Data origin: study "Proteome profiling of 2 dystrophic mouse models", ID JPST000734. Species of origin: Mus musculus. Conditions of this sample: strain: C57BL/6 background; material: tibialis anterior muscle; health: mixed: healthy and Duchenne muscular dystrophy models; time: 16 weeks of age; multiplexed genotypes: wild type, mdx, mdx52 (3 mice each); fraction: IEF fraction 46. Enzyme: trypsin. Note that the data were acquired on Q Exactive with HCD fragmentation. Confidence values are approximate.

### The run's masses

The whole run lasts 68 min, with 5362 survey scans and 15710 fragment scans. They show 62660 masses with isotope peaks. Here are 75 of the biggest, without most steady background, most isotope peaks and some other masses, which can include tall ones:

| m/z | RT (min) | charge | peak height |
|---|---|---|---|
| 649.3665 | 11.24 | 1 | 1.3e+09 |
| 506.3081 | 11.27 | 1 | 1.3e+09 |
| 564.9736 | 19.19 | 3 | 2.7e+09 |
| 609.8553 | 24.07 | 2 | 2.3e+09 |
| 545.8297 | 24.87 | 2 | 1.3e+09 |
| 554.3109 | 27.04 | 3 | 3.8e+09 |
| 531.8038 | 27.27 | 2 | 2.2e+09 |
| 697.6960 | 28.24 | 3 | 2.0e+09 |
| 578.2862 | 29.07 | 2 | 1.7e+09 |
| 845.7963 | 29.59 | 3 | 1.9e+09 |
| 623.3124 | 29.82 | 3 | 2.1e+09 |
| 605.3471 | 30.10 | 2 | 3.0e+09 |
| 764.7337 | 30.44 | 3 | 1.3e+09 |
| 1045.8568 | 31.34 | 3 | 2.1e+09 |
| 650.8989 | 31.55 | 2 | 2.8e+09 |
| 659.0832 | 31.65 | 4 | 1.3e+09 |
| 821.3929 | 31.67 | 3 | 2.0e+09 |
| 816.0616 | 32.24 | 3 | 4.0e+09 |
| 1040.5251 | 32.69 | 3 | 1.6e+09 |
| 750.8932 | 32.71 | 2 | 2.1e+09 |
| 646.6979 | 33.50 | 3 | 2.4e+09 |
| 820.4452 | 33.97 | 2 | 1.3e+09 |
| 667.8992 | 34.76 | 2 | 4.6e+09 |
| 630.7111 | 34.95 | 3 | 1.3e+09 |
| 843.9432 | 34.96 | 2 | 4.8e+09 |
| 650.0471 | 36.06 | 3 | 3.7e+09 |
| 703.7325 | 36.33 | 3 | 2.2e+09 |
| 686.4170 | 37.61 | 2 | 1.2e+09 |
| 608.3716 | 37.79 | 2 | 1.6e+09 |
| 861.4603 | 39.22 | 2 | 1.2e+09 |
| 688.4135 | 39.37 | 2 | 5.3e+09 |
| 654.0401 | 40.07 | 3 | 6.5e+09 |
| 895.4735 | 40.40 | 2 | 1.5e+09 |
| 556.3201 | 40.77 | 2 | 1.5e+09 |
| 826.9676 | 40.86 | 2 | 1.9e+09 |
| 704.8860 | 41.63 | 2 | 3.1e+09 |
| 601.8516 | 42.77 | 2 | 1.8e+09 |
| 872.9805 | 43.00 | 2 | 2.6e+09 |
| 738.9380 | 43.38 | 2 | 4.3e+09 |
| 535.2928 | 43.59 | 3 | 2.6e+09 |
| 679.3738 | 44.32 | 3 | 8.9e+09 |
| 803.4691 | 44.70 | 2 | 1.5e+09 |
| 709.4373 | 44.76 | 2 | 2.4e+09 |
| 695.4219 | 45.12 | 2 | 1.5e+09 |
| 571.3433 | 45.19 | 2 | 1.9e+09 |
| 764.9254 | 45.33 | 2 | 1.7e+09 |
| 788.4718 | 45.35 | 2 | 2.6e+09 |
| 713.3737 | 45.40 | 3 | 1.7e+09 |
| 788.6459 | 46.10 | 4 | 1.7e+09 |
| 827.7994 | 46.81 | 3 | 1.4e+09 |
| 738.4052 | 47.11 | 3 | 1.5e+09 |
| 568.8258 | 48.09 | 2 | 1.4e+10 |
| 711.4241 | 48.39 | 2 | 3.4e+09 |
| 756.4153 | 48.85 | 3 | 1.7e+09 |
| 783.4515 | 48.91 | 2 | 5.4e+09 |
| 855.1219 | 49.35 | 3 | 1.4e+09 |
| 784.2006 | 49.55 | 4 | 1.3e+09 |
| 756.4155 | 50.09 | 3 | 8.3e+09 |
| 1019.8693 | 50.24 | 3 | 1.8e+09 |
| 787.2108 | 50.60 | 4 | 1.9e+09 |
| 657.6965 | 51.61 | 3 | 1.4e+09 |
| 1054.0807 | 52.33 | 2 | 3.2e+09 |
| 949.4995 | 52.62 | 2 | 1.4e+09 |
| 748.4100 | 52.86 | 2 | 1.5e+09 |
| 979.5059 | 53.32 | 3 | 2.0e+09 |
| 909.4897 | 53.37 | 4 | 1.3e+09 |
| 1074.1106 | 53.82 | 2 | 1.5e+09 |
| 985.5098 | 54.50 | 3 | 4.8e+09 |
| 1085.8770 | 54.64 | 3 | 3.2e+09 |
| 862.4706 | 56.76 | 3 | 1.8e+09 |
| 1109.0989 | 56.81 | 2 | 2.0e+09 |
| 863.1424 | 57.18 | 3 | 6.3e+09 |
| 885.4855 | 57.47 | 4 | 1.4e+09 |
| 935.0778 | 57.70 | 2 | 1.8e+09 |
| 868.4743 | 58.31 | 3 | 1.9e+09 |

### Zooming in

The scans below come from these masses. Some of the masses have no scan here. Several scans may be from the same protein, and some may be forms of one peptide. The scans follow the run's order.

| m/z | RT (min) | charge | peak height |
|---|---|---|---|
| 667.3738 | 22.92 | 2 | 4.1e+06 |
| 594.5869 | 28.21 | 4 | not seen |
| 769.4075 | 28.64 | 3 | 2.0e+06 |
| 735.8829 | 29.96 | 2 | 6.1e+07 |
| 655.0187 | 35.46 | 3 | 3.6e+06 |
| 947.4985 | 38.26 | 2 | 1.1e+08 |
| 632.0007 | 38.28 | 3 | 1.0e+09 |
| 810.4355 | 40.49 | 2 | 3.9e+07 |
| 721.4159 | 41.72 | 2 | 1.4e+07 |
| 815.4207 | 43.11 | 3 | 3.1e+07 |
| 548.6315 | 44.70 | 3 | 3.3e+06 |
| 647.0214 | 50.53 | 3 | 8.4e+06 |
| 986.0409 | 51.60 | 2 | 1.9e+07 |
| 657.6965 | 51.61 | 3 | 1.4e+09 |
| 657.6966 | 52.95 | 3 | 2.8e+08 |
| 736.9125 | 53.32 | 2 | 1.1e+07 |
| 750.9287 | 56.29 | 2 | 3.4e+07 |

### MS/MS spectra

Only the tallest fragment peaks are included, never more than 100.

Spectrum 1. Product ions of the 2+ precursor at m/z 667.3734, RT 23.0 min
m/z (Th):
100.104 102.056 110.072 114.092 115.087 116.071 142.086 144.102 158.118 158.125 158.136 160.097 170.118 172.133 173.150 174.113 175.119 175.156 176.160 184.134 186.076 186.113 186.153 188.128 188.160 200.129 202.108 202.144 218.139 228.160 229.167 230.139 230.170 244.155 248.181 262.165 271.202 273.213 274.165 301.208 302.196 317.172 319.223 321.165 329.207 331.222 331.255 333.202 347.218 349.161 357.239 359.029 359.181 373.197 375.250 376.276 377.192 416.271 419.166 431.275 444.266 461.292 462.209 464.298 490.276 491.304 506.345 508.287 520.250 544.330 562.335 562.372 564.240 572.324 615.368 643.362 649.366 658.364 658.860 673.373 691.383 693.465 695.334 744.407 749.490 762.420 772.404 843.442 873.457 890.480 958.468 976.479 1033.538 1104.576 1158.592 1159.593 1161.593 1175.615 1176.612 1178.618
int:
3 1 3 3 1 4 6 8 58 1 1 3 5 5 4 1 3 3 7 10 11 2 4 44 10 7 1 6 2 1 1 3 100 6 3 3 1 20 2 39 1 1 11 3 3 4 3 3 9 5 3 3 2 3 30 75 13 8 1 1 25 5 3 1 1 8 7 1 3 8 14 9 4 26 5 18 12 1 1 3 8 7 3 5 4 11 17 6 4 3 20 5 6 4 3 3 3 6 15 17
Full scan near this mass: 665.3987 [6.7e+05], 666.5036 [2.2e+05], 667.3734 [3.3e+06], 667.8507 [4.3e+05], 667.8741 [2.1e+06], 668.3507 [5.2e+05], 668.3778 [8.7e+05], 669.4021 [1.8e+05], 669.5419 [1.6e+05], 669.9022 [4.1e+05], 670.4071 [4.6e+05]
Suggested sequence: [TMT6plex]-AE[Methyl]QAEADK[TMT6plex] (90%)
Ions assigned:
376.276  y1 +K[TMT6plex]
491.304  y2 +D
562.335  y3 +A
691.383  y4 +E
762.420  y5 +A
890.480  y6 +Q
1033.538  y7 +E[Methyl]
301.208  b1 +[TMT6plex]-A
444.266  b2 +E[Methyl]
572.324  b3 +Q
643.362  b4 +A
772.404  b5 +E
843.442  b6 +A
958.468  b7 +D
673.373  y4-H2O
744.407  y5-H2O
373.197  y5-NH3++
873.457  y6-NH3
273.213  a1
416.271  a2
544.330  a3
615.368  a4
658.364  prec-H2O++
658.860  prec-NH3++
102.056  Imm-E
230.170  cleaved tag

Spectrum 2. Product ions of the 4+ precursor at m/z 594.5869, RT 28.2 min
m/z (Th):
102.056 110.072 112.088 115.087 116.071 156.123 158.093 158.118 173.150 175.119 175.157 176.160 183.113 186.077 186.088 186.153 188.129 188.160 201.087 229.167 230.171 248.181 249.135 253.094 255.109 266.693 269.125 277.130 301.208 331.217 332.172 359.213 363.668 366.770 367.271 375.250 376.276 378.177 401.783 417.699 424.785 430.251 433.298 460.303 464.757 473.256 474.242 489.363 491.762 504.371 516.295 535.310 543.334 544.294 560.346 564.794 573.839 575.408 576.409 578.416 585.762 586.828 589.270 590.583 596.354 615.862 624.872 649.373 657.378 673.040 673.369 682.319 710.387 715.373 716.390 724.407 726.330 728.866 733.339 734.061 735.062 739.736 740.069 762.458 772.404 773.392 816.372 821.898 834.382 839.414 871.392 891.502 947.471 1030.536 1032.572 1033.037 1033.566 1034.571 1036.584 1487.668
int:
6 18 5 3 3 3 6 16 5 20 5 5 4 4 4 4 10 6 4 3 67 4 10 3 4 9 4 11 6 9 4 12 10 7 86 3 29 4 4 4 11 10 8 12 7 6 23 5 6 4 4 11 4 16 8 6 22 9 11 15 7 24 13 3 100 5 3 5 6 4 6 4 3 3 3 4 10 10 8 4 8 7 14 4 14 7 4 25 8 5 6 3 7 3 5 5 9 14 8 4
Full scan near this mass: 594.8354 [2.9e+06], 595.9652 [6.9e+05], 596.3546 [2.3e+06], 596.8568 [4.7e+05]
Suggested sequence: [TMT6plex]-ENAIDRAEQAEADK[TMT6plex]K[TMT6plex] (50%); [TMT6plex]-ENALDRAEQAEADK[TMT6plex]K[TMT6plex] (50%)
Mass alone cannot separate the I and L versions.
Ions assigned, taking the likeliest candidate:
376.276  y1 +K[TMT6plex]
367.271  y2++ +K[TMT6plex]
424.785  y3++ +D
460.303  y4++ +A
560.346  y6++ +AE
724.407  y9++ +AEQ
535.310  y10+++ +R
673.040  y14+++
359.213  b1 +[TMT6plex]-E
473.256  b2 +N
544.294  b3 +A
657.378  b4 +I
772.404  b5 +D
464.757  b6++ +R
564.794  b8++ +AE
728.866  b11++ +QAE
821.898  b13++ +AD
615.862  y7-NH3++
491.762  b7-NH3++
331.217  a1
516.295  a3
673.369  int EADK[TMT6plex]
102.056  Imm-E
112.088  Imm-R-NH3
230.171  cleaved tag

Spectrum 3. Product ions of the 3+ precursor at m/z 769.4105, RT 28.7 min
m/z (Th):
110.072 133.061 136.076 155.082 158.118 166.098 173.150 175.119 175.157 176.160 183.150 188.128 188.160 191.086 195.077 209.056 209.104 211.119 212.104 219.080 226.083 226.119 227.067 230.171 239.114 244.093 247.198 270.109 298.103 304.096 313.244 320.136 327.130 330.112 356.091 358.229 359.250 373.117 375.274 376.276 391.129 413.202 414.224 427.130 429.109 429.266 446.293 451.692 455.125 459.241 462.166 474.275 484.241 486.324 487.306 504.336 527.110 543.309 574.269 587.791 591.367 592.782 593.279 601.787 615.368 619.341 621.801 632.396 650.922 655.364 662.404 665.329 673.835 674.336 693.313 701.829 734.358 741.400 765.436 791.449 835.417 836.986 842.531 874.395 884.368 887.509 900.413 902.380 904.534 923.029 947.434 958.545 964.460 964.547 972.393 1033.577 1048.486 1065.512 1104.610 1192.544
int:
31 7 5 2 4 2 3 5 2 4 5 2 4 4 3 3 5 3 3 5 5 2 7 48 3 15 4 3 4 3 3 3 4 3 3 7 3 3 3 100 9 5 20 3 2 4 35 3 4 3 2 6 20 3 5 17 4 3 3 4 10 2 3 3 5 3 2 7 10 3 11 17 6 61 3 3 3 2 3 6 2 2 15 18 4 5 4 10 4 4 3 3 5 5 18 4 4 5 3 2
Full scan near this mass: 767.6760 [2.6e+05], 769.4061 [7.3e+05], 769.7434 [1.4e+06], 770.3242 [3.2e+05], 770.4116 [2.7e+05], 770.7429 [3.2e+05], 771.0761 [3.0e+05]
Suggested sequence: DQM[Oxidation]AATEQDK[TMT6plex]TPLQQK[TMT6plex] (99%)
Ions assigned:
376.276  y1 +K[TMT6plex]
504.336  y2 +Q
632.396  y3 +Q
842.531  y5 +PL
650.922  y7++ +K[TMT6plex]T
836.986  y10++ +EQD
887.509  y11++ +T
923.029  y12++ +A
958.545  y13++ +A
244.093  b2 +DQ
391.129  b3 +M[Oxidation]
462.166  b4 +A
359.250  y1-NH3
486.324  y2-H2O
487.306  y2-NH3
615.368  y3-NH3
226.083  b2-H2O
227.067  b2-NH3
327.130  b3-CH4SO
373.117  b3-H2O
230.171  cleaved tag

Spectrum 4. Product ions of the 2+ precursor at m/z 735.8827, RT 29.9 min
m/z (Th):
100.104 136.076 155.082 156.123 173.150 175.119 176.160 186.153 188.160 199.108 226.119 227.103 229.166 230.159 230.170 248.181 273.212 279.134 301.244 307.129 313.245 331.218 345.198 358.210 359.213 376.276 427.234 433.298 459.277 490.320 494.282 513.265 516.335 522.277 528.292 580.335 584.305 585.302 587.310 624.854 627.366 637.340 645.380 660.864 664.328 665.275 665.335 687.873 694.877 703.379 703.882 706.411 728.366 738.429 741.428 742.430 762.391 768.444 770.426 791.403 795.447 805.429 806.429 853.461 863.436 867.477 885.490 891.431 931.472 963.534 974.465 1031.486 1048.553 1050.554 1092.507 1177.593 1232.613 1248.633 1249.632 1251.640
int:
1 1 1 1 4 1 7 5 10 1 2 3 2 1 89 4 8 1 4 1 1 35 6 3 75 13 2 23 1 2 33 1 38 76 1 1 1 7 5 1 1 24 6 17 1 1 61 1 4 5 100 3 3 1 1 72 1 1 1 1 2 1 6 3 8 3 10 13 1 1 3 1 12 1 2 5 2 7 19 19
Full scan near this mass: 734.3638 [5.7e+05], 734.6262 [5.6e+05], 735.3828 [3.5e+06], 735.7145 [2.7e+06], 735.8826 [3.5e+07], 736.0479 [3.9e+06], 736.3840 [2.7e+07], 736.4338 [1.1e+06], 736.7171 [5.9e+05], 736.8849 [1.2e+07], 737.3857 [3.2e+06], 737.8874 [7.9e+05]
Suggested sequence: [TMT6plex]-EYE[Methyl]PEM[Oxidation]GK[TMT6plex] (90%)
Ions assigned:
376.276  y1 +K[TMT6plex]
433.298  y2 +G
580.335  y3 +M[Oxidation]
806.429  y5 +PE
359.213  b1 +[TMT6plex]-E
522.277  b2 +Y
665.335  b3 +E[Methyl]
762.391  b4 +P
891.431  b5 +E
516.335  y3-CH4SO
645.380  y4-CH4SO
742.430  y5-CH4SO
885.490  y6-CH4SO
931.472  y6-H2O
1048.553  y7-CH4SO
974.465  b6-CH4SO
1031.486  b7-CH4SO
331.218  a1
494.282  a2
637.340  a3
863.436  a5
703.882  prec-CH4SO++
199.108  int PE-CO
227.103  int PE
279.134  int YE[Methyl]-CO
307.129  int YE[Methyl]
136.076  Imm-Y
230.170  cleaved tag

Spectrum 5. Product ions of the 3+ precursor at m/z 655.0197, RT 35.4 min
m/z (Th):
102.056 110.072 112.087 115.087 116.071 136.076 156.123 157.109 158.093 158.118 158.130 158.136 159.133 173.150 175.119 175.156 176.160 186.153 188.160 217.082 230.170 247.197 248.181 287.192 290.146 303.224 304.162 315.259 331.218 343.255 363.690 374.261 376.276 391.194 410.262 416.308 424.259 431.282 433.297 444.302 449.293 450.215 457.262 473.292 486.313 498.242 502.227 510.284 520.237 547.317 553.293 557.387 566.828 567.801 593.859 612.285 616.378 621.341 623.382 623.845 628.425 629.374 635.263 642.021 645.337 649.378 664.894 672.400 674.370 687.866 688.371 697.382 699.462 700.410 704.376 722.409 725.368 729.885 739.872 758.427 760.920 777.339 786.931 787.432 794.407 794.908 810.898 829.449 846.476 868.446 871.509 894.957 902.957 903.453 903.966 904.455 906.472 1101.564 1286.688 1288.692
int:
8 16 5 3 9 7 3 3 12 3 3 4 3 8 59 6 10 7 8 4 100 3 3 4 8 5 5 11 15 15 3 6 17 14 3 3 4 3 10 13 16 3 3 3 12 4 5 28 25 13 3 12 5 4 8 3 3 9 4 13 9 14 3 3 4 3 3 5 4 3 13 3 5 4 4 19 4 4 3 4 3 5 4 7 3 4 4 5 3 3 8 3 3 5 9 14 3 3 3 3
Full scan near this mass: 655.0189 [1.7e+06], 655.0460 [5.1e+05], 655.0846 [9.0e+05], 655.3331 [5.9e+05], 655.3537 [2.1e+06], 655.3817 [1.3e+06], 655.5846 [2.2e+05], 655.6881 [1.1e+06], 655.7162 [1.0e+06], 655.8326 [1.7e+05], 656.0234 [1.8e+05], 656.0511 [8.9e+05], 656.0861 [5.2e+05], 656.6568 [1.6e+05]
Suggested sequence: [TMT6plex]-LE[Methyl]E[Methyl]AEK[TMT6plex]AADESER (90%)
Ions assigned:
175.119  y1 +R
304.162  y2 +E
391.194  y3 +S
520.237  y4 +E
635.263  y5 +D
777.339  y7 +AA
567.801  y8++ +K[TMT6plex]
810.898  y12++
343.255  b1 +[TMT6plex]-L
486.313  b2 +E[Methyl]
629.374  b3 +E[Methyl]
700.410  b4 +A
829.449  b5 +E
593.859  b6++ +K[TMT6plex]
664.894  b8++ +AA
722.409  b9++ +D
786.931  b10++ +E
157.109  y1-H2O
158.093  y1-NH3
502.227  y4-H2O
315.259  a1
102.056  Imm-E
112.087  Imm-R-NH3
230.170  cleaved tag

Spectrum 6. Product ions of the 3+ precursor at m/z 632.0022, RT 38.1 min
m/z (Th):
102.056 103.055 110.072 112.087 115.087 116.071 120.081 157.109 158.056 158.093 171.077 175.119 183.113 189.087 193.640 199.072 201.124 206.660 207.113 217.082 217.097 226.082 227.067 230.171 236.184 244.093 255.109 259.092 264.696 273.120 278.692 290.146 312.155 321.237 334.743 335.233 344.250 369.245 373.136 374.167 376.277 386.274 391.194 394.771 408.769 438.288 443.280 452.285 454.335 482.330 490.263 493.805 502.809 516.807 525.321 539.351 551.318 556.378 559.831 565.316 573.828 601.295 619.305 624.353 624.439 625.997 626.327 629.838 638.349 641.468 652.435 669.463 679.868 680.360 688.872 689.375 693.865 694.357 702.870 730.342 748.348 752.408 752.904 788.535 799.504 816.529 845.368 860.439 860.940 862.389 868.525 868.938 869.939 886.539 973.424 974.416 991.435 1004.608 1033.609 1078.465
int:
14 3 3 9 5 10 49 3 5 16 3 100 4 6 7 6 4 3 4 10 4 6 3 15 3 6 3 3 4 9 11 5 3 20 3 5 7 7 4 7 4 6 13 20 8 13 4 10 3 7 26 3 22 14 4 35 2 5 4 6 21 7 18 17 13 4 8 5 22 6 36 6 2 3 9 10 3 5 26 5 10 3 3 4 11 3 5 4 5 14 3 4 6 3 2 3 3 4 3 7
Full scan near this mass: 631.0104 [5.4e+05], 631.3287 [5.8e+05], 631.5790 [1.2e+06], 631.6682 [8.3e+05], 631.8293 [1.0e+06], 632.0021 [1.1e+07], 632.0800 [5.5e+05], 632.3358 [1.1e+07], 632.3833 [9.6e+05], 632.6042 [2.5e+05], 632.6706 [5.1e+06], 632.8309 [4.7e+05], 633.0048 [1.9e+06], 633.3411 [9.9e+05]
Suggested sequence: [TMT6plex]-RIGIFSENEEVTDR (99%)
Ions assigned:
175.119  y1 +R
290.146  y2 +D
391.194  y3 +T
490.263  y4 +V
619.305  y5 +E
748.348  y6 +E
862.389  y7 +N
991.435  y8 +E
1078.465  y9 +S
386.274  b1 +[TMT6plex]-R
193.640  b1++
556.378  b3 +IG
278.692  b3++
669.463  b4 +I
335.233  b4++
816.529  b5 +F
408.769  b5++
452.285  b6++ +S
516.807  b7++ +E
573.828  b8++ +N
638.349  b9++ +E
702.870  b10++ +E
752.408  b11++ +V
860.439  b13++ +TD
157.109  y1-H2O
158.093  y1-NH3
273.120  y2-NH3
374.167  y3-NH3
601.295  y5-H2O
730.342  y6-H2O
845.368  y7-NH3
973.424  y8-H2O
974.416  y8-NH3
482.330  b2-NH3
539.351  b3-NH3
652.435  b4-NH3
799.504  b5-NH3
886.539  b6-NH3
443.280  b6-H2O++
565.316  b8-NH3++
629.838  b9-NH3++
693.865  b10-H2O++
694.357  b10-NH3++
641.468  a4
788.535  a5
625.997  prec-H2O+++
626.327  prec-NH3+++
183.113  int VT-H2O
189.087  int SE-CO
199.072  int SE-H2O
201.124  int VT
217.082  int SE
226.082  int EN-H2O
244.093  int EN
259.092  int EE
373.136  int ENE
102.056  Imm-E
112.087  Imm-R-NH3
120.081  Imm-F
230.171  cleaved tag
752.904  b11++ M+1
860.940  b13++ M+1

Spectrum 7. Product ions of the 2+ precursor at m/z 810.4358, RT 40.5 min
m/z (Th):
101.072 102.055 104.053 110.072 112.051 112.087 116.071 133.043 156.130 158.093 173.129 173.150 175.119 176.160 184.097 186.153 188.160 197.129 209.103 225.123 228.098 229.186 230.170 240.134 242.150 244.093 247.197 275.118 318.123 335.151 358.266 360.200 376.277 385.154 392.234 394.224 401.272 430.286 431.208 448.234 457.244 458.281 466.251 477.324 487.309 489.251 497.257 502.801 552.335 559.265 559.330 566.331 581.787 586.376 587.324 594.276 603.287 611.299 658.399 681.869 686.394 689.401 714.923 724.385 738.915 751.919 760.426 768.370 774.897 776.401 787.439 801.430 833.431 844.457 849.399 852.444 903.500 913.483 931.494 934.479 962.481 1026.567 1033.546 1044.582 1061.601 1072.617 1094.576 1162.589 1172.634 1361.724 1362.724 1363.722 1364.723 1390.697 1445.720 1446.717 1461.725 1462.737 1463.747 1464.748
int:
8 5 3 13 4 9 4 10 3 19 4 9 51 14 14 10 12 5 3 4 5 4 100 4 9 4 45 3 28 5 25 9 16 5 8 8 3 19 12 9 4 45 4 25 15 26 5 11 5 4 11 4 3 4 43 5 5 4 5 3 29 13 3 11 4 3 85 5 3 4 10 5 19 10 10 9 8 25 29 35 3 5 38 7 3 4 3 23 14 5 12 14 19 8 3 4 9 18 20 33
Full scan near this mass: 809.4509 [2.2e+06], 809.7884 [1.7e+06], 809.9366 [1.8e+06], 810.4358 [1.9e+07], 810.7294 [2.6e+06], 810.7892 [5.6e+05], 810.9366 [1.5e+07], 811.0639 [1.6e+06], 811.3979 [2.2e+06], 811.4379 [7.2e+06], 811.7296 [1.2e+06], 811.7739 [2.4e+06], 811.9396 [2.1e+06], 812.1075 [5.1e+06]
Suggested sequence: [TMT6plex]-K[Succinyl]EVTGSIQLC[Carbamidomethyl]R (90%)
Ions assigned:
175.119  y1 +R
335.151  y2 +C[Carbamidomethyl]
448.234  y3 +L
776.401  y6 +SIQ
833.431  y7 +G
934.479  y8 +T
1033.546  y9 +V
1162.589  y10 +E
458.281  b1 +[TMT6plex]-K[Succinyl]
587.324  b2 +E
686.394  b3 +V
787.439  b4 +T
844.457  b5 +G
931.494  b6 +S
466.251  b6++
1044.582  b7 +I
1172.634  b8 +Q
158.093  y1-NH3
318.123  y2-NH3
431.208  y3-NH3
559.265  y4-NH3
913.483  b6-H2O
457.244  b6-H2O++
1026.567  b7-H2O
430.286  a1
559.330  a2
658.399  a3
903.500  a6
801.430  prec-H2O++
101.072  Imm-Q
102.055  Imm-E
112.087  Imm-R-NH3
133.043  Imm-C(cam)
230.170  cleaved tag

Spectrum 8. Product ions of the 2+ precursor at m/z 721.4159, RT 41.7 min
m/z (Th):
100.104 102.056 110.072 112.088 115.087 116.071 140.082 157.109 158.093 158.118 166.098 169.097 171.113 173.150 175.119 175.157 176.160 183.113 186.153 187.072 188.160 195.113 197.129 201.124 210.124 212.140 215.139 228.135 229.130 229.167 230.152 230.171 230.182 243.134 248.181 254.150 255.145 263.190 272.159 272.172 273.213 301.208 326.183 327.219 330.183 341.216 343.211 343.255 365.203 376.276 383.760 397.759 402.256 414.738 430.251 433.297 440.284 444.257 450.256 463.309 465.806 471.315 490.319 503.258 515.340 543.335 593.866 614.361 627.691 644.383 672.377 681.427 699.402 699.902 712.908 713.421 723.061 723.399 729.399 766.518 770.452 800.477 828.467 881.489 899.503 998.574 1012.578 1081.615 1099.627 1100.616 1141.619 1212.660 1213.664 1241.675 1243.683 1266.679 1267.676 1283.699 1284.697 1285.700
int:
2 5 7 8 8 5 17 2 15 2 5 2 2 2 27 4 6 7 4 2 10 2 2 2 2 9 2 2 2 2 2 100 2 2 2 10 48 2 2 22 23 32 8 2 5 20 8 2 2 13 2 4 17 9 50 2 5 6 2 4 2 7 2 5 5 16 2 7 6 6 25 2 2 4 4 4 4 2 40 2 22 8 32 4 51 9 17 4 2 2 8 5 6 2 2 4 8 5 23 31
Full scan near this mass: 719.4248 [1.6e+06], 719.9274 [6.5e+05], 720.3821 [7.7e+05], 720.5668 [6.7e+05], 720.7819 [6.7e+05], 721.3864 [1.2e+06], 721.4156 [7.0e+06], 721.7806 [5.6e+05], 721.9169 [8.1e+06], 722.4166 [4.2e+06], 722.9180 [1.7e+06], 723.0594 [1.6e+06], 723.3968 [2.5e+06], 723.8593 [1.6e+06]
Suggested sequence: [TMT6plex]-AELEGVAVTAPR (99%)
Ions assigned:
175.119  y1 +R
272.172  y2 +P
343.211  y3 +A
444.257  y4 +T
614.361  y6 +AV
770.452  y8 +GV
450.256  y9++ +E
1012.578  y10 +L
1141.619  y11 +E
301.208  b1 +[TMT6plex]-A
430.251  b2 +E
543.335  b3 +L
672.377  b4 +E
729.399  b5 +G
828.467  b6 +V
899.503  b7 +A
998.574  b8 +V
1099.627  b9 +T
157.109  y1-H2O
158.093  y1-NH3
255.145  y2-NH3
326.183  y3-NH3
881.489  b7-H2O
1081.615  b9-H2O
273.213  a1
402.256  a2
515.340  a3
644.383  a4
800.477  a6
712.908  prec-NH3++
169.097  int AP
171.113  int VA
183.113  int VT-H2O
187.072  int EG
201.124  int VT
215.139  int EL-CO
228.135  int GVA
243.134  int EL
254.150  int AVT-H2O
272.159  int AVT
102.056  Imm-E
112.088  Imm-R-NH3
230.171  cleaved tag

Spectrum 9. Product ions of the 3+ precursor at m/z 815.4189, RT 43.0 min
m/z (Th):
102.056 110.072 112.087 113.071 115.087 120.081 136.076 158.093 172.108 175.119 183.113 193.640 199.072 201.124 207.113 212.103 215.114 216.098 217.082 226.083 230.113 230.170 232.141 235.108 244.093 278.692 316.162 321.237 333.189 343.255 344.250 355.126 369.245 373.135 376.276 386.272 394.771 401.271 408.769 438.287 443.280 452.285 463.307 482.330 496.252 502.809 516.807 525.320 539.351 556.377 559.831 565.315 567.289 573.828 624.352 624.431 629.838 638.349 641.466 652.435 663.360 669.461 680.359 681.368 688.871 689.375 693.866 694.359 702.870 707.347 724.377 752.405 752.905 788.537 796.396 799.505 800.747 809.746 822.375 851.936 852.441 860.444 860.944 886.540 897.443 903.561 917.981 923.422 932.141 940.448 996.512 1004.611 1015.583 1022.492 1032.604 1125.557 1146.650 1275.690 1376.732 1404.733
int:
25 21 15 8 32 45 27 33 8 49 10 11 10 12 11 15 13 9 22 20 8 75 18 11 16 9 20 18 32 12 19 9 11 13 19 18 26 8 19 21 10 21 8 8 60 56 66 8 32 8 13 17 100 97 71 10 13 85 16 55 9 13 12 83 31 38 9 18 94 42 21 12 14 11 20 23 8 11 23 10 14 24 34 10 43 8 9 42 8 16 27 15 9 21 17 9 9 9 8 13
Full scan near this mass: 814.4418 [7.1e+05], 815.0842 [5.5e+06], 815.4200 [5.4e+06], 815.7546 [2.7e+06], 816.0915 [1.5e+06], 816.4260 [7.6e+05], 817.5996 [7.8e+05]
Suggested sequence: [TMT6plex]-RIGIFSENEEVTDRAYTGR isolated at M+2 (90%)
Ions assigned:
175.119  y1 +R
232.141  y2 +G
333.189  y3 +T
496.252  y4 +Y
567.289  y5 +A
386.272  b1 +[TMT6plex]-R
193.640  b1++
556.377  b3 +IG
278.692  b3++
669.461  b4 +I
408.769  b5++ +F
903.561  b6 +S
452.285  b6++
1032.604  b7 +E
516.807  b7++
1146.650  b8 +N
573.828  b8++
1275.690  b9 +E
638.349  b9++
1404.733  b10 +E
702.870  b10++
752.405  b11++ +V
860.444  b13++ +TD
158.093  y1-NH3
215.114  y2-NH3
316.162  y3-NH3
482.330  b2-NH3
539.351  b3-NH3
652.435  b4-NH3
799.505  b5-NH3
886.540  b6-NH3
443.280  b6-H2O++
1015.583  b7-NH3
565.315  b8-NH3++
629.838  b9-NH3++
693.866  b10-H2O++
694.359  b10-NH3++
851.936  b13-NH3++
641.466  a4
1004.611  a7
1376.732  a10
183.113  int VT-H2O
199.072  int SE-H2O
201.124  int VT
207.113  int FS-CO
216.098  int EN-CO
217.082  int SE
226.083  int EN-H2O
235.108  int FS
244.093  int EN
355.126  int ENE-H2O
373.135  int ENE
102.056  Imm-E
112.087  Imm-R-NH3
120.081  Imm-F
136.076  Imm-Y
230.170  cleaved tag
752.905  b11++ M+1
852.441  b13-NH3++ M+1
860.944  b13++ M+1

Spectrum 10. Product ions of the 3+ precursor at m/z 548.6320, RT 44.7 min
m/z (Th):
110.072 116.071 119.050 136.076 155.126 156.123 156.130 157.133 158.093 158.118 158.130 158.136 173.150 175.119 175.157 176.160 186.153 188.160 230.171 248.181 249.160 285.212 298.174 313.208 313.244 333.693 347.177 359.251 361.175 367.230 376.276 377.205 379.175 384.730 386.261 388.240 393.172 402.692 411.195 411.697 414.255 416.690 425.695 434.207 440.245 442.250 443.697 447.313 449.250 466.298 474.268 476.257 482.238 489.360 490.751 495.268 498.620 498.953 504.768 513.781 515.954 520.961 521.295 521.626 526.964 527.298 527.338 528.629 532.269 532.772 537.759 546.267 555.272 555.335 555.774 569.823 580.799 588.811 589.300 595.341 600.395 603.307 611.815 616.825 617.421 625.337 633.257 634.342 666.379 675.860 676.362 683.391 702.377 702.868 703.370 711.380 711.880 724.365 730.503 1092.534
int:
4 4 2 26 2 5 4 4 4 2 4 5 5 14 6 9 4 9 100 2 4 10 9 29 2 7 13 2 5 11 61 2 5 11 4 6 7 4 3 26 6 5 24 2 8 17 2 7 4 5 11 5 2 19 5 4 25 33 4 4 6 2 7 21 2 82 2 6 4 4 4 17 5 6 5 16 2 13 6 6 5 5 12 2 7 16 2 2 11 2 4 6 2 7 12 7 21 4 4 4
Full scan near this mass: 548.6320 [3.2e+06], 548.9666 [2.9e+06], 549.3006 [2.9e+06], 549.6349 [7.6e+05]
Suggested sequence: [TMT6plex]-M[Oxidation]ELQEIQLK[TMT6plex], carrying a calcium ion in place of two protons (+37.947 Da) at an undetermined site (45%); [TMT6plex]-M[Oxidation]EIQEIQLK[TMT6plex] with a calcium ion in place of two protons (+37.947 Da); the site is not settled (45%)
Mass alone cannot separate the I and L versions.
Ions assigned, taking the likeliest candidate:
376.276  y1 +K[TMT6plex]
489.360  y2 +L
617.421  y3 +Q
730.503  y4 +I
449.250  y5++ +E[Cation:Ca]
569.823  y7++ +LQ
634.342  y8++ +E
377.205  b1 +[TMT6plex]-M[Oxidation]
359.251  y1-NH3
600.395  y3-NH3
440.245  y5-H2O++
504.768  y6-NH3++
625.337  y8-H2O++
442.250  b2-CH4SO
555.335  b3-CH4SO
683.391  b4-CH4SO
527.298  prec-CH4SO+++
230.171  cleaved tag

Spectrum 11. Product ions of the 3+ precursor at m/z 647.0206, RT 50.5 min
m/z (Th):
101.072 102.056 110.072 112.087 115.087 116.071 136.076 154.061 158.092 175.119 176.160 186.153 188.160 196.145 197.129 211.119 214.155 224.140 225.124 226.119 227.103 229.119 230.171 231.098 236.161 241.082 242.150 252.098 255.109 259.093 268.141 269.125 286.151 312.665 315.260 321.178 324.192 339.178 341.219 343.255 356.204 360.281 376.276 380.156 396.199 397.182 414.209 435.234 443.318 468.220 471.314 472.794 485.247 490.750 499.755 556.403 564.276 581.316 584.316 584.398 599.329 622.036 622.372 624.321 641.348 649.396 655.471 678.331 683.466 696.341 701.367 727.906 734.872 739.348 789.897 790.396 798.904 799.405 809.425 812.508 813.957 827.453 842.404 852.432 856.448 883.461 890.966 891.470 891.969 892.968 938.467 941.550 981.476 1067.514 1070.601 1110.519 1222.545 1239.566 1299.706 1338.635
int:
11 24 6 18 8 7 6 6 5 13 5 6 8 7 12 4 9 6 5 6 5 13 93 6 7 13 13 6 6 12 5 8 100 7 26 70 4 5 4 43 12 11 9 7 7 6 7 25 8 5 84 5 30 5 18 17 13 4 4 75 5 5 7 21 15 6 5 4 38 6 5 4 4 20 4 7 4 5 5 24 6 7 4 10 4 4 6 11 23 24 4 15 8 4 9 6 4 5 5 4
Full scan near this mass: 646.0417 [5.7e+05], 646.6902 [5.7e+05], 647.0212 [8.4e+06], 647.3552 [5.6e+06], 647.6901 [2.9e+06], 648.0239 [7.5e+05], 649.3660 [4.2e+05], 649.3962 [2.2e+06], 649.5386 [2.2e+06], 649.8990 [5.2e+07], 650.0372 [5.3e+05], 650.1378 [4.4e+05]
Suggested sequence: [TMT6plex]-IQLVEEELDRAQE[Dehydrated]R (90%)
Ions assigned:
175.119  y1 +R
286.151  y2 +E[Dehydrated]
414.209  y3 +Q
485.247  y4 +A
641.348  y5 +R
321.178  y5++
435.234  y7++ +LD
499.755  y8++ +E
564.276  y9++ +E
678.331  y11++ +VE
734.872  y12++ +L
798.904  y13++ +Q
343.255  b1 +[TMT6plex]-I
471.314  b2 +Q
584.398  b3 +L
683.466  b4 +V
812.508  b5 +E
941.550  b6 +E
1070.601  b7 +E
727.906  b10++ +LDR
827.453  b12++ +AQ
158.092  y1-NH3
268.141  y2-H2O
269.125  y2-NH3
396.199  y3-H2O
397.182  y3-NH3
468.220  y4-NH3
624.321  y5-NH3
312.665  y5-NH3++
739.348  y6-NH3
852.432  y7-NH3
981.476  y8-NH3
490.750  y8-H2O++
1110.519  y9-NH3
1239.566  y10-NH3
1338.635  y11-NH3
789.897  y13-H2O++
790.396  y13-NH3++
315.260  a1
443.318  a2
556.403  a3
655.471  a4
214.155  int QL-CO
229.119  int VE
231.098  int EE-CO
241.082  int EE-H2O
242.150  int QL
259.093  int EE
341.219  int QLV
356.204  int RAQ
101.072  Imm-Q
102.056  Imm-E
112.087  Imm-R-NH3
230.171  cleaved tag
799.405  y13++ M+1

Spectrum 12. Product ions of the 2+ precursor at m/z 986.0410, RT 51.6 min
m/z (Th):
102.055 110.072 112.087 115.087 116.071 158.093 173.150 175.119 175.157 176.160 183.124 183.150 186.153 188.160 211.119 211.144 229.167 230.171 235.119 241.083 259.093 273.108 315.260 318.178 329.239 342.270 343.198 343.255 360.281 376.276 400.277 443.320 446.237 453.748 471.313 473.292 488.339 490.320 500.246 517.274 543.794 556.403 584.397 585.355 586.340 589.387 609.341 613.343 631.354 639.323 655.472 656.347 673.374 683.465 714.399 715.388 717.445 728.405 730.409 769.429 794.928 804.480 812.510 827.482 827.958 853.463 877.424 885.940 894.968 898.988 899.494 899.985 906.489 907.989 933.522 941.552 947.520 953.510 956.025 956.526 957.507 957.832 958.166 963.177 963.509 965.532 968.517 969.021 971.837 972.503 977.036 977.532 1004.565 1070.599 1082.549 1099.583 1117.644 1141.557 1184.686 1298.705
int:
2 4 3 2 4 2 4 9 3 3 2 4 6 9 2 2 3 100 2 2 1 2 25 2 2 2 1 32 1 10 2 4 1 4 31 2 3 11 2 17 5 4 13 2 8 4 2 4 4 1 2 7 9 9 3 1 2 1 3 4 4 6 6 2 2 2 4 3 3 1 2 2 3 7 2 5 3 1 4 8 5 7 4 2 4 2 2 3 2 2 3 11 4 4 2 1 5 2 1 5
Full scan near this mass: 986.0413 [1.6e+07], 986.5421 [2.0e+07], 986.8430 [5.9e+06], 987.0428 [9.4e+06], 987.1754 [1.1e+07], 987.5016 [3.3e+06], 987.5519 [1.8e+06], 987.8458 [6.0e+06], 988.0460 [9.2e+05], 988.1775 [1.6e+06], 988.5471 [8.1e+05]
Compared with scan 11, this peptide measures about 32.03 Da heavier. Shared peaks include scan 11's b1, b2, b3, b4, b5, b6, b7 and y1. Shifted by that mass: that scan's y2 to 318.178, y3 to 446.237, y4 to 517.274, y5 to 673.374.
Suggested sequence: [TMT6plex]-IQLVEEELDRAQE[Methyl]R (90%)
Ions assigned:
175.119  y1 +R
318.178  y2 +E[Methyl]
446.237  y3 +Q
517.274  y4 +A
673.374  y5 +R
343.255  b1 +[TMT6plex]-I
471.313  b2 +Q
584.397  b3 +L
683.465  b4 +V
812.510  b5 +E
941.552  b6 +E
1070.599  b7 +E
1298.705  b9 +LD
898.988  b13++
158.093  y1-NH3
500.246  y4-NH3
656.347  y5-NH3
1141.557  y9-H2O
315.260  a1
443.320  a2
556.403  a3
655.472  a4
977.036  prec-H2O++
977.532  prec-NH3++
102.055  Imm-E
112.087  Imm-R-NH3
230.171  cleaved tag
899.494  b13++ M+1

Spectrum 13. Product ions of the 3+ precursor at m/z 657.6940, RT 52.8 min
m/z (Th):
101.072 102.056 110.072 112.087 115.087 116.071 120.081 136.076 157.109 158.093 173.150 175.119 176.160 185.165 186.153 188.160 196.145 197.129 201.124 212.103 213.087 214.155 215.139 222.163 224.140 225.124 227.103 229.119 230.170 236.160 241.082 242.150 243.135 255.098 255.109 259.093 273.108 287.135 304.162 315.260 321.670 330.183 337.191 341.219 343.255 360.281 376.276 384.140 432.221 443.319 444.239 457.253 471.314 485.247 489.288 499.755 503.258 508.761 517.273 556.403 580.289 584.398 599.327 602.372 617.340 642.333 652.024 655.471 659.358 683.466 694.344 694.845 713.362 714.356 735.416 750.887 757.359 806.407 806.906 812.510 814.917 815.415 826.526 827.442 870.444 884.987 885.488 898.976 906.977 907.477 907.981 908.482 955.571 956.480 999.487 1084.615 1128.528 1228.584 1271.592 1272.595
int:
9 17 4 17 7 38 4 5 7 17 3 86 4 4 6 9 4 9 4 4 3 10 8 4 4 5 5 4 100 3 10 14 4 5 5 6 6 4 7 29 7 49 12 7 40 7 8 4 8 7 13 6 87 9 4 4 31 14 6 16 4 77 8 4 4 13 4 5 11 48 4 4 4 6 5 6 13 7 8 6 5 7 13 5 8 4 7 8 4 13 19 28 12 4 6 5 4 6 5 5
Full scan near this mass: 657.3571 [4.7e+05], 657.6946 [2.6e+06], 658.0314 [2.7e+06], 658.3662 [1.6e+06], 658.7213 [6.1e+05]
Same neutral mass as scan 12, at another charge. A modification may sit on another residue here, which would move the fragments between the two sites. The peaks in common include that scan's b1, b2, b3, b4, b13++ and y1.
Suggested sequence: [TMT6plex]-IQLVE[Methyl]EELDRAQER (60%); [TMT6plex]-IQLVEE[Methyl]ELDRAQER (30%)
Localization is not certain.
Ions assigned, taking the likeliest candidate:
175.119  y1 +R
304.162  y2 +E
432.221  y3 +Q
503.258  y4 +A
659.358  y5 +R
330.183  y5++
444.239  y7++ +LD
508.761  y8++ +E
694.344  y11++ +VE[Methyl]E
750.887  y12++ +L
814.917  y13++ +Q
343.255  b1 +[TMT6plex]-I
471.314  b2 +Q
584.398  b3 +L
683.466  b4 +V
826.526  b5 +E[Methyl]
955.571  b6 +E
1084.615  b7 +E
898.976  b13++
157.109  y1-H2O
158.093  y1-NH3
287.135  y2-NH3
485.247  y4-H2O
642.333  y5-NH3
321.670  y5-NH3++
757.359  y6-NH3
870.444  y7-NH3
999.487  y8-NH3
499.755  y8-H2O++
1128.528  y9-NH3
1271.592  y10-NH3
806.407  y13-NH3++
315.260  a1
443.319  a2
556.403  a3
655.471  a4
652.024  prec-NH3+++
201.124  int LD-CO
214.155  int QL-CO
215.139  int VE[Methyl]-CO
225.124  int VE[Methyl]-H2O
229.119  int LD
241.082  int EE-H2O
242.150  int QL
243.135  int VE[Methyl]
255.098  int E[Methyl]E-H2O
259.093  int EE
273.108  int E[Methyl]E
341.219  int QLV
101.072  Imm-Q
102.056  Imm-E
112.087  Imm-R-NH3
230.170  cleaved tag
694.845  y11++ M+1
806.906  y13-NH3++ M+1
815.415  y13++ M+1
1272.595  y10-NH3 M+1

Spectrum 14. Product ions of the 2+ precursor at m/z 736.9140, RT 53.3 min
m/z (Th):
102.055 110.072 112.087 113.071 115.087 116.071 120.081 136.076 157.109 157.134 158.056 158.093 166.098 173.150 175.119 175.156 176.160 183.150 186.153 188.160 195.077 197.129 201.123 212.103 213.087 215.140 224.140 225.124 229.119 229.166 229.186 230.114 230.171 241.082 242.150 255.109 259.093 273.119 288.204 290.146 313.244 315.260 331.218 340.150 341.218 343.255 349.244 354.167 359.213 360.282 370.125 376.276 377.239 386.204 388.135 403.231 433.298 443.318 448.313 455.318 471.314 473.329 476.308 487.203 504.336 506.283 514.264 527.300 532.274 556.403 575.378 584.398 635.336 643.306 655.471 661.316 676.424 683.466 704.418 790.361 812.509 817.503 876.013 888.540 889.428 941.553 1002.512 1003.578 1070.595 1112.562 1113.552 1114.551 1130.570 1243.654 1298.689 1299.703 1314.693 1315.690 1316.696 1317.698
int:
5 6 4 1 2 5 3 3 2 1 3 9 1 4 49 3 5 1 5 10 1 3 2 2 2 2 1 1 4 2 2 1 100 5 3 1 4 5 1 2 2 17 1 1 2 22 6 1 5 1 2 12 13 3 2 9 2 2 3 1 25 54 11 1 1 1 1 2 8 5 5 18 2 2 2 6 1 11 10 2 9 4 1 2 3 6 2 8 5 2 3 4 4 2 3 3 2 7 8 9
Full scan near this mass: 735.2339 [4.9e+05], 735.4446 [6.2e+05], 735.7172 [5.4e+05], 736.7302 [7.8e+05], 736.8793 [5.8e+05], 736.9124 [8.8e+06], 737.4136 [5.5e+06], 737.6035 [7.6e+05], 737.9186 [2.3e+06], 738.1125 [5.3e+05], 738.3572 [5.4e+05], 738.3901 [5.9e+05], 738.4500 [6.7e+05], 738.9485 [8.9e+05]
Against scan 11, this peptide measures about 466.23 Da lighter. The peaks in common include scan 11's b1, b2, b3, b4, b5, b6, b7 and y1.
Suggested sequence: [TMT6plex]-IQLVEEELDR (99%)
Ions assigned:
175.119  y1 +R
290.146  y2 +D
403.231  y3 +L
532.274  y4 +E
661.316  y5 +E
790.361  y6 +E
889.428  y7 +V
1002.512  y8 +L
1130.570  y9 +Q
343.255  b1 +[TMT6plex]-I
471.314  b2 +Q
584.398  b3 +L
683.466  b4 +V
812.509  b5 +E
941.553  b6 +E
1070.595  b7 +E
157.109  y1-H2O
158.093  y1-NH3
273.119  y2-NH3
386.204  y3-NH3
514.264  y4-H2O
643.306  y5-H2O
1112.562  y9-H2O
1113.552  y9-NH3
315.260  a1
443.318  a2
556.403  a3
655.471  a4
341.218  int QLV
370.125  int EEE-H2O
388.135  int EEE
487.203  int VEEE
102.055  Imm-E
112.087  Imm-R-NH3
230.171  cleaved tag
1114.551  y9-NH3 M+1

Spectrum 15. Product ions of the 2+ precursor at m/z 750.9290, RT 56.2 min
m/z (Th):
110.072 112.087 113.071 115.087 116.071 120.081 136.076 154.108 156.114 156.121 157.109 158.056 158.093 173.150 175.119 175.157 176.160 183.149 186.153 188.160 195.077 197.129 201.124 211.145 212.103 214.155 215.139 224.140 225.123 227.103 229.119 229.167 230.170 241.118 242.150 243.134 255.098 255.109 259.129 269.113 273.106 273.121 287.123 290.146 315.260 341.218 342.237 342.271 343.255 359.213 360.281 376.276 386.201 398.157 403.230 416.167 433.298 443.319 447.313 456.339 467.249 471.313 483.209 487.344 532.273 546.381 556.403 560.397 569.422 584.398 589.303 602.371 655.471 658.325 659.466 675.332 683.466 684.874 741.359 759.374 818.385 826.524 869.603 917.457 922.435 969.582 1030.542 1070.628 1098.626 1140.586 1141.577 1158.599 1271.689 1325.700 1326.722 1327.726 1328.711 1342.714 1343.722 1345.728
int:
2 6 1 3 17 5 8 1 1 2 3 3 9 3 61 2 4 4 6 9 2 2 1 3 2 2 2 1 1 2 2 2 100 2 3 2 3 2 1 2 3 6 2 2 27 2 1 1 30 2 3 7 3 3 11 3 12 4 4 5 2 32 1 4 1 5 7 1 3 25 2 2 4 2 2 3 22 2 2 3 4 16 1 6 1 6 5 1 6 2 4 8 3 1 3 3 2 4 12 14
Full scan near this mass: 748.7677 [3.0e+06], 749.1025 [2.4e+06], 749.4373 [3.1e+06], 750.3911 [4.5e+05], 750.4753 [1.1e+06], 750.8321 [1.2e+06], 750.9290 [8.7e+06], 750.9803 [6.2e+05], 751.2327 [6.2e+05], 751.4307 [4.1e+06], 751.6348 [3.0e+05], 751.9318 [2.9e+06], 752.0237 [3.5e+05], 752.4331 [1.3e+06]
Compared with scan 14, the neutral mass is about 28.03 Da heavier. Shared peaks include scan 14's b1, b2, b3, b4, y1, y2, y3 and y4. Shifted by that mass: that scan's b6 to 969.582, b7 to 1098.626, y6 to 818.385, y7 to 917.457, y8 to 1030.542.
Suggested sequence: [TMT6plex]-IQLVE[Methyl]E[Methyl]ELDR (90%)
Ions assigned:
175.119  y1 +R
290.146  y2 +D
403.230  y3 +L
532.273  y4 +E
675.332  y5 +E[Methyl]
818.385  y6 +E[Methyl]
917.457  y7 +V
1030.542  y8 +L
1158.599  y9 +Q
343.255  b1 +[TMT6plex]-I
471.313  b2 +Q
584.398  b3 +L
683.466  b4 +V
826.524  b5 +E[Methyl]
969.582  b6 +E[Methyl]
1098.626  b7 +E
157.109  y1-H2O
158.093  y1-NH3
273.121  y2-NH3
386.201  y3-NH3
1140.586  y9-H2O
1141.577  y9-NH3
315.260  a1
443.319  a2
556.403  a3
655.471  a4
1070.628  a7
201.124  int LD-CO
214.155  int QL-CO
215.139  int VE[Methyl]-CO
225.123  int VE[Methyl]-H2O
229.119  int LD
242.150  int QL
243.134  int VE[Methyl]
255.098  int E[Methyl]E-H2O
259.129  int E[Methyl]E[Methyl]-CO
269.113  int E[Methyl]E[Methyl]-H2O
273.106  int E[Methyl]E
287.123  int E[Methyl]E[Methyl]
341.218  int QLV
398.157  int E[Methyl]E[Methyl]E-H2O
416.167  int E[Methyl]E[Methyl]E
112.087  Imm-R-NH3
230.170  cleaved tag

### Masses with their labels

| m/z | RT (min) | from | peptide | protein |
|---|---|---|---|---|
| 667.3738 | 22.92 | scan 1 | [TMT6plex]-AE[Methyl]QAEADK[TMT6plex] | Tpm1 (or a close relative) |
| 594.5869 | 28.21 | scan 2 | [TMT6plex]-ENAIDRAEQAEADK[TMT6plex]K[TMT6plex] (I or L uncertain) | Tpm1 (or a close relative) |
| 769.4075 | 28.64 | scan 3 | DQM[Oxidation]AATEQDK[TMT6plex]TPLQQK[TMT6plex] | Atp2a1 |
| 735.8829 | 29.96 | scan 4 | [TMT6plex]-EYE[Methyl]PEM[Oxidation]GK[TMT6plex] | Atp2a1 (or a close relative) |
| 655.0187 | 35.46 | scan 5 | [TMT6plex]-LE[Methyl]E[Methyl]AEK[TMT6plex]AADESER | Tpm1 (or a close relative) |
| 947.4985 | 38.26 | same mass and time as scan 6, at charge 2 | [TMT6plex]-RIGIFSENEEVTDR | Atp2a1 |
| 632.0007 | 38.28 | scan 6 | [TMT6plex]-RIGIFSENEEVTDR | Atp2a1 |
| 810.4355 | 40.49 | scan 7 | [TMT6plex]-K[Succinyl]EVTGSIQLC[Carbamidomethyl]R | Atp2a1 |
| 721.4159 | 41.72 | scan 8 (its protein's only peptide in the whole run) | [TMT6plex]-AELEGVAVTAPR | Ccdc9 (rests on one peptide) |
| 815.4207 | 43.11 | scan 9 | [TMT6plex]-RIGIFSENEEVTDRAYTGR isolated at M+2 | Atp2a1 |
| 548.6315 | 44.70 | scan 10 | [TMT6plex]-M[Oxidation]ELQEIQLK[TMT6plex], carrying a calcium ion in place of two protons (+37.947 Da) at an undetermined site (I or L uncertain) | Tpm1 (or a close relative) |
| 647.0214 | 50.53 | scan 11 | [TMT6plex]-IQLVEEELDRAQE[Dehydrated]R | Tpm1 (or a close relative) |
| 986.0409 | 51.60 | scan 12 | [TMT6plex]-IQLVEEELDRAQE[Methyl]R | Tpm1 (or a close relative) |
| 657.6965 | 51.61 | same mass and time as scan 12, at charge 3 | [TMT6plex]-IQLVEEELDRAQE[Methyl]R | Tpm1 (or a close relative) |
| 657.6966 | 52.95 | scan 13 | [TMT6plex]-IQLVE[Methyl]EELDRAQER (site uncertain) | Tpm1 (or a close relative) |
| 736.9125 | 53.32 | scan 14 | [TMT6plex]-IQLVEEELDR | Tpm1 (or a close relative) |
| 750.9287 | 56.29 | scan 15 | [TMT6plex]-IQLVE[Methyl]E[Methyl]ELDR | Tpm1 (or a close relative) |

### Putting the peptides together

- Scans 1, 2, 5, 10, 11, 12, 13, 14 and 15: 6 peptides of Tropomyosin alpha-1 chain (Tpm1, P58771). These scans cover residues 16-30, 92-105, 113-125 and 141-149 of its 284 residues. Each could also come from a close relative.
- Scans 3, 4, 6, 7 and 9: 5 peptides of Sarcoplasmic/endoplasmic reticulum calcium ATPase 1 (Atp2a1, Q8R429). These scans cover residues 121-128, 237-252, 605-615 and 638-656 of its 994 residues. 1 of the peptides could also come from a close relative.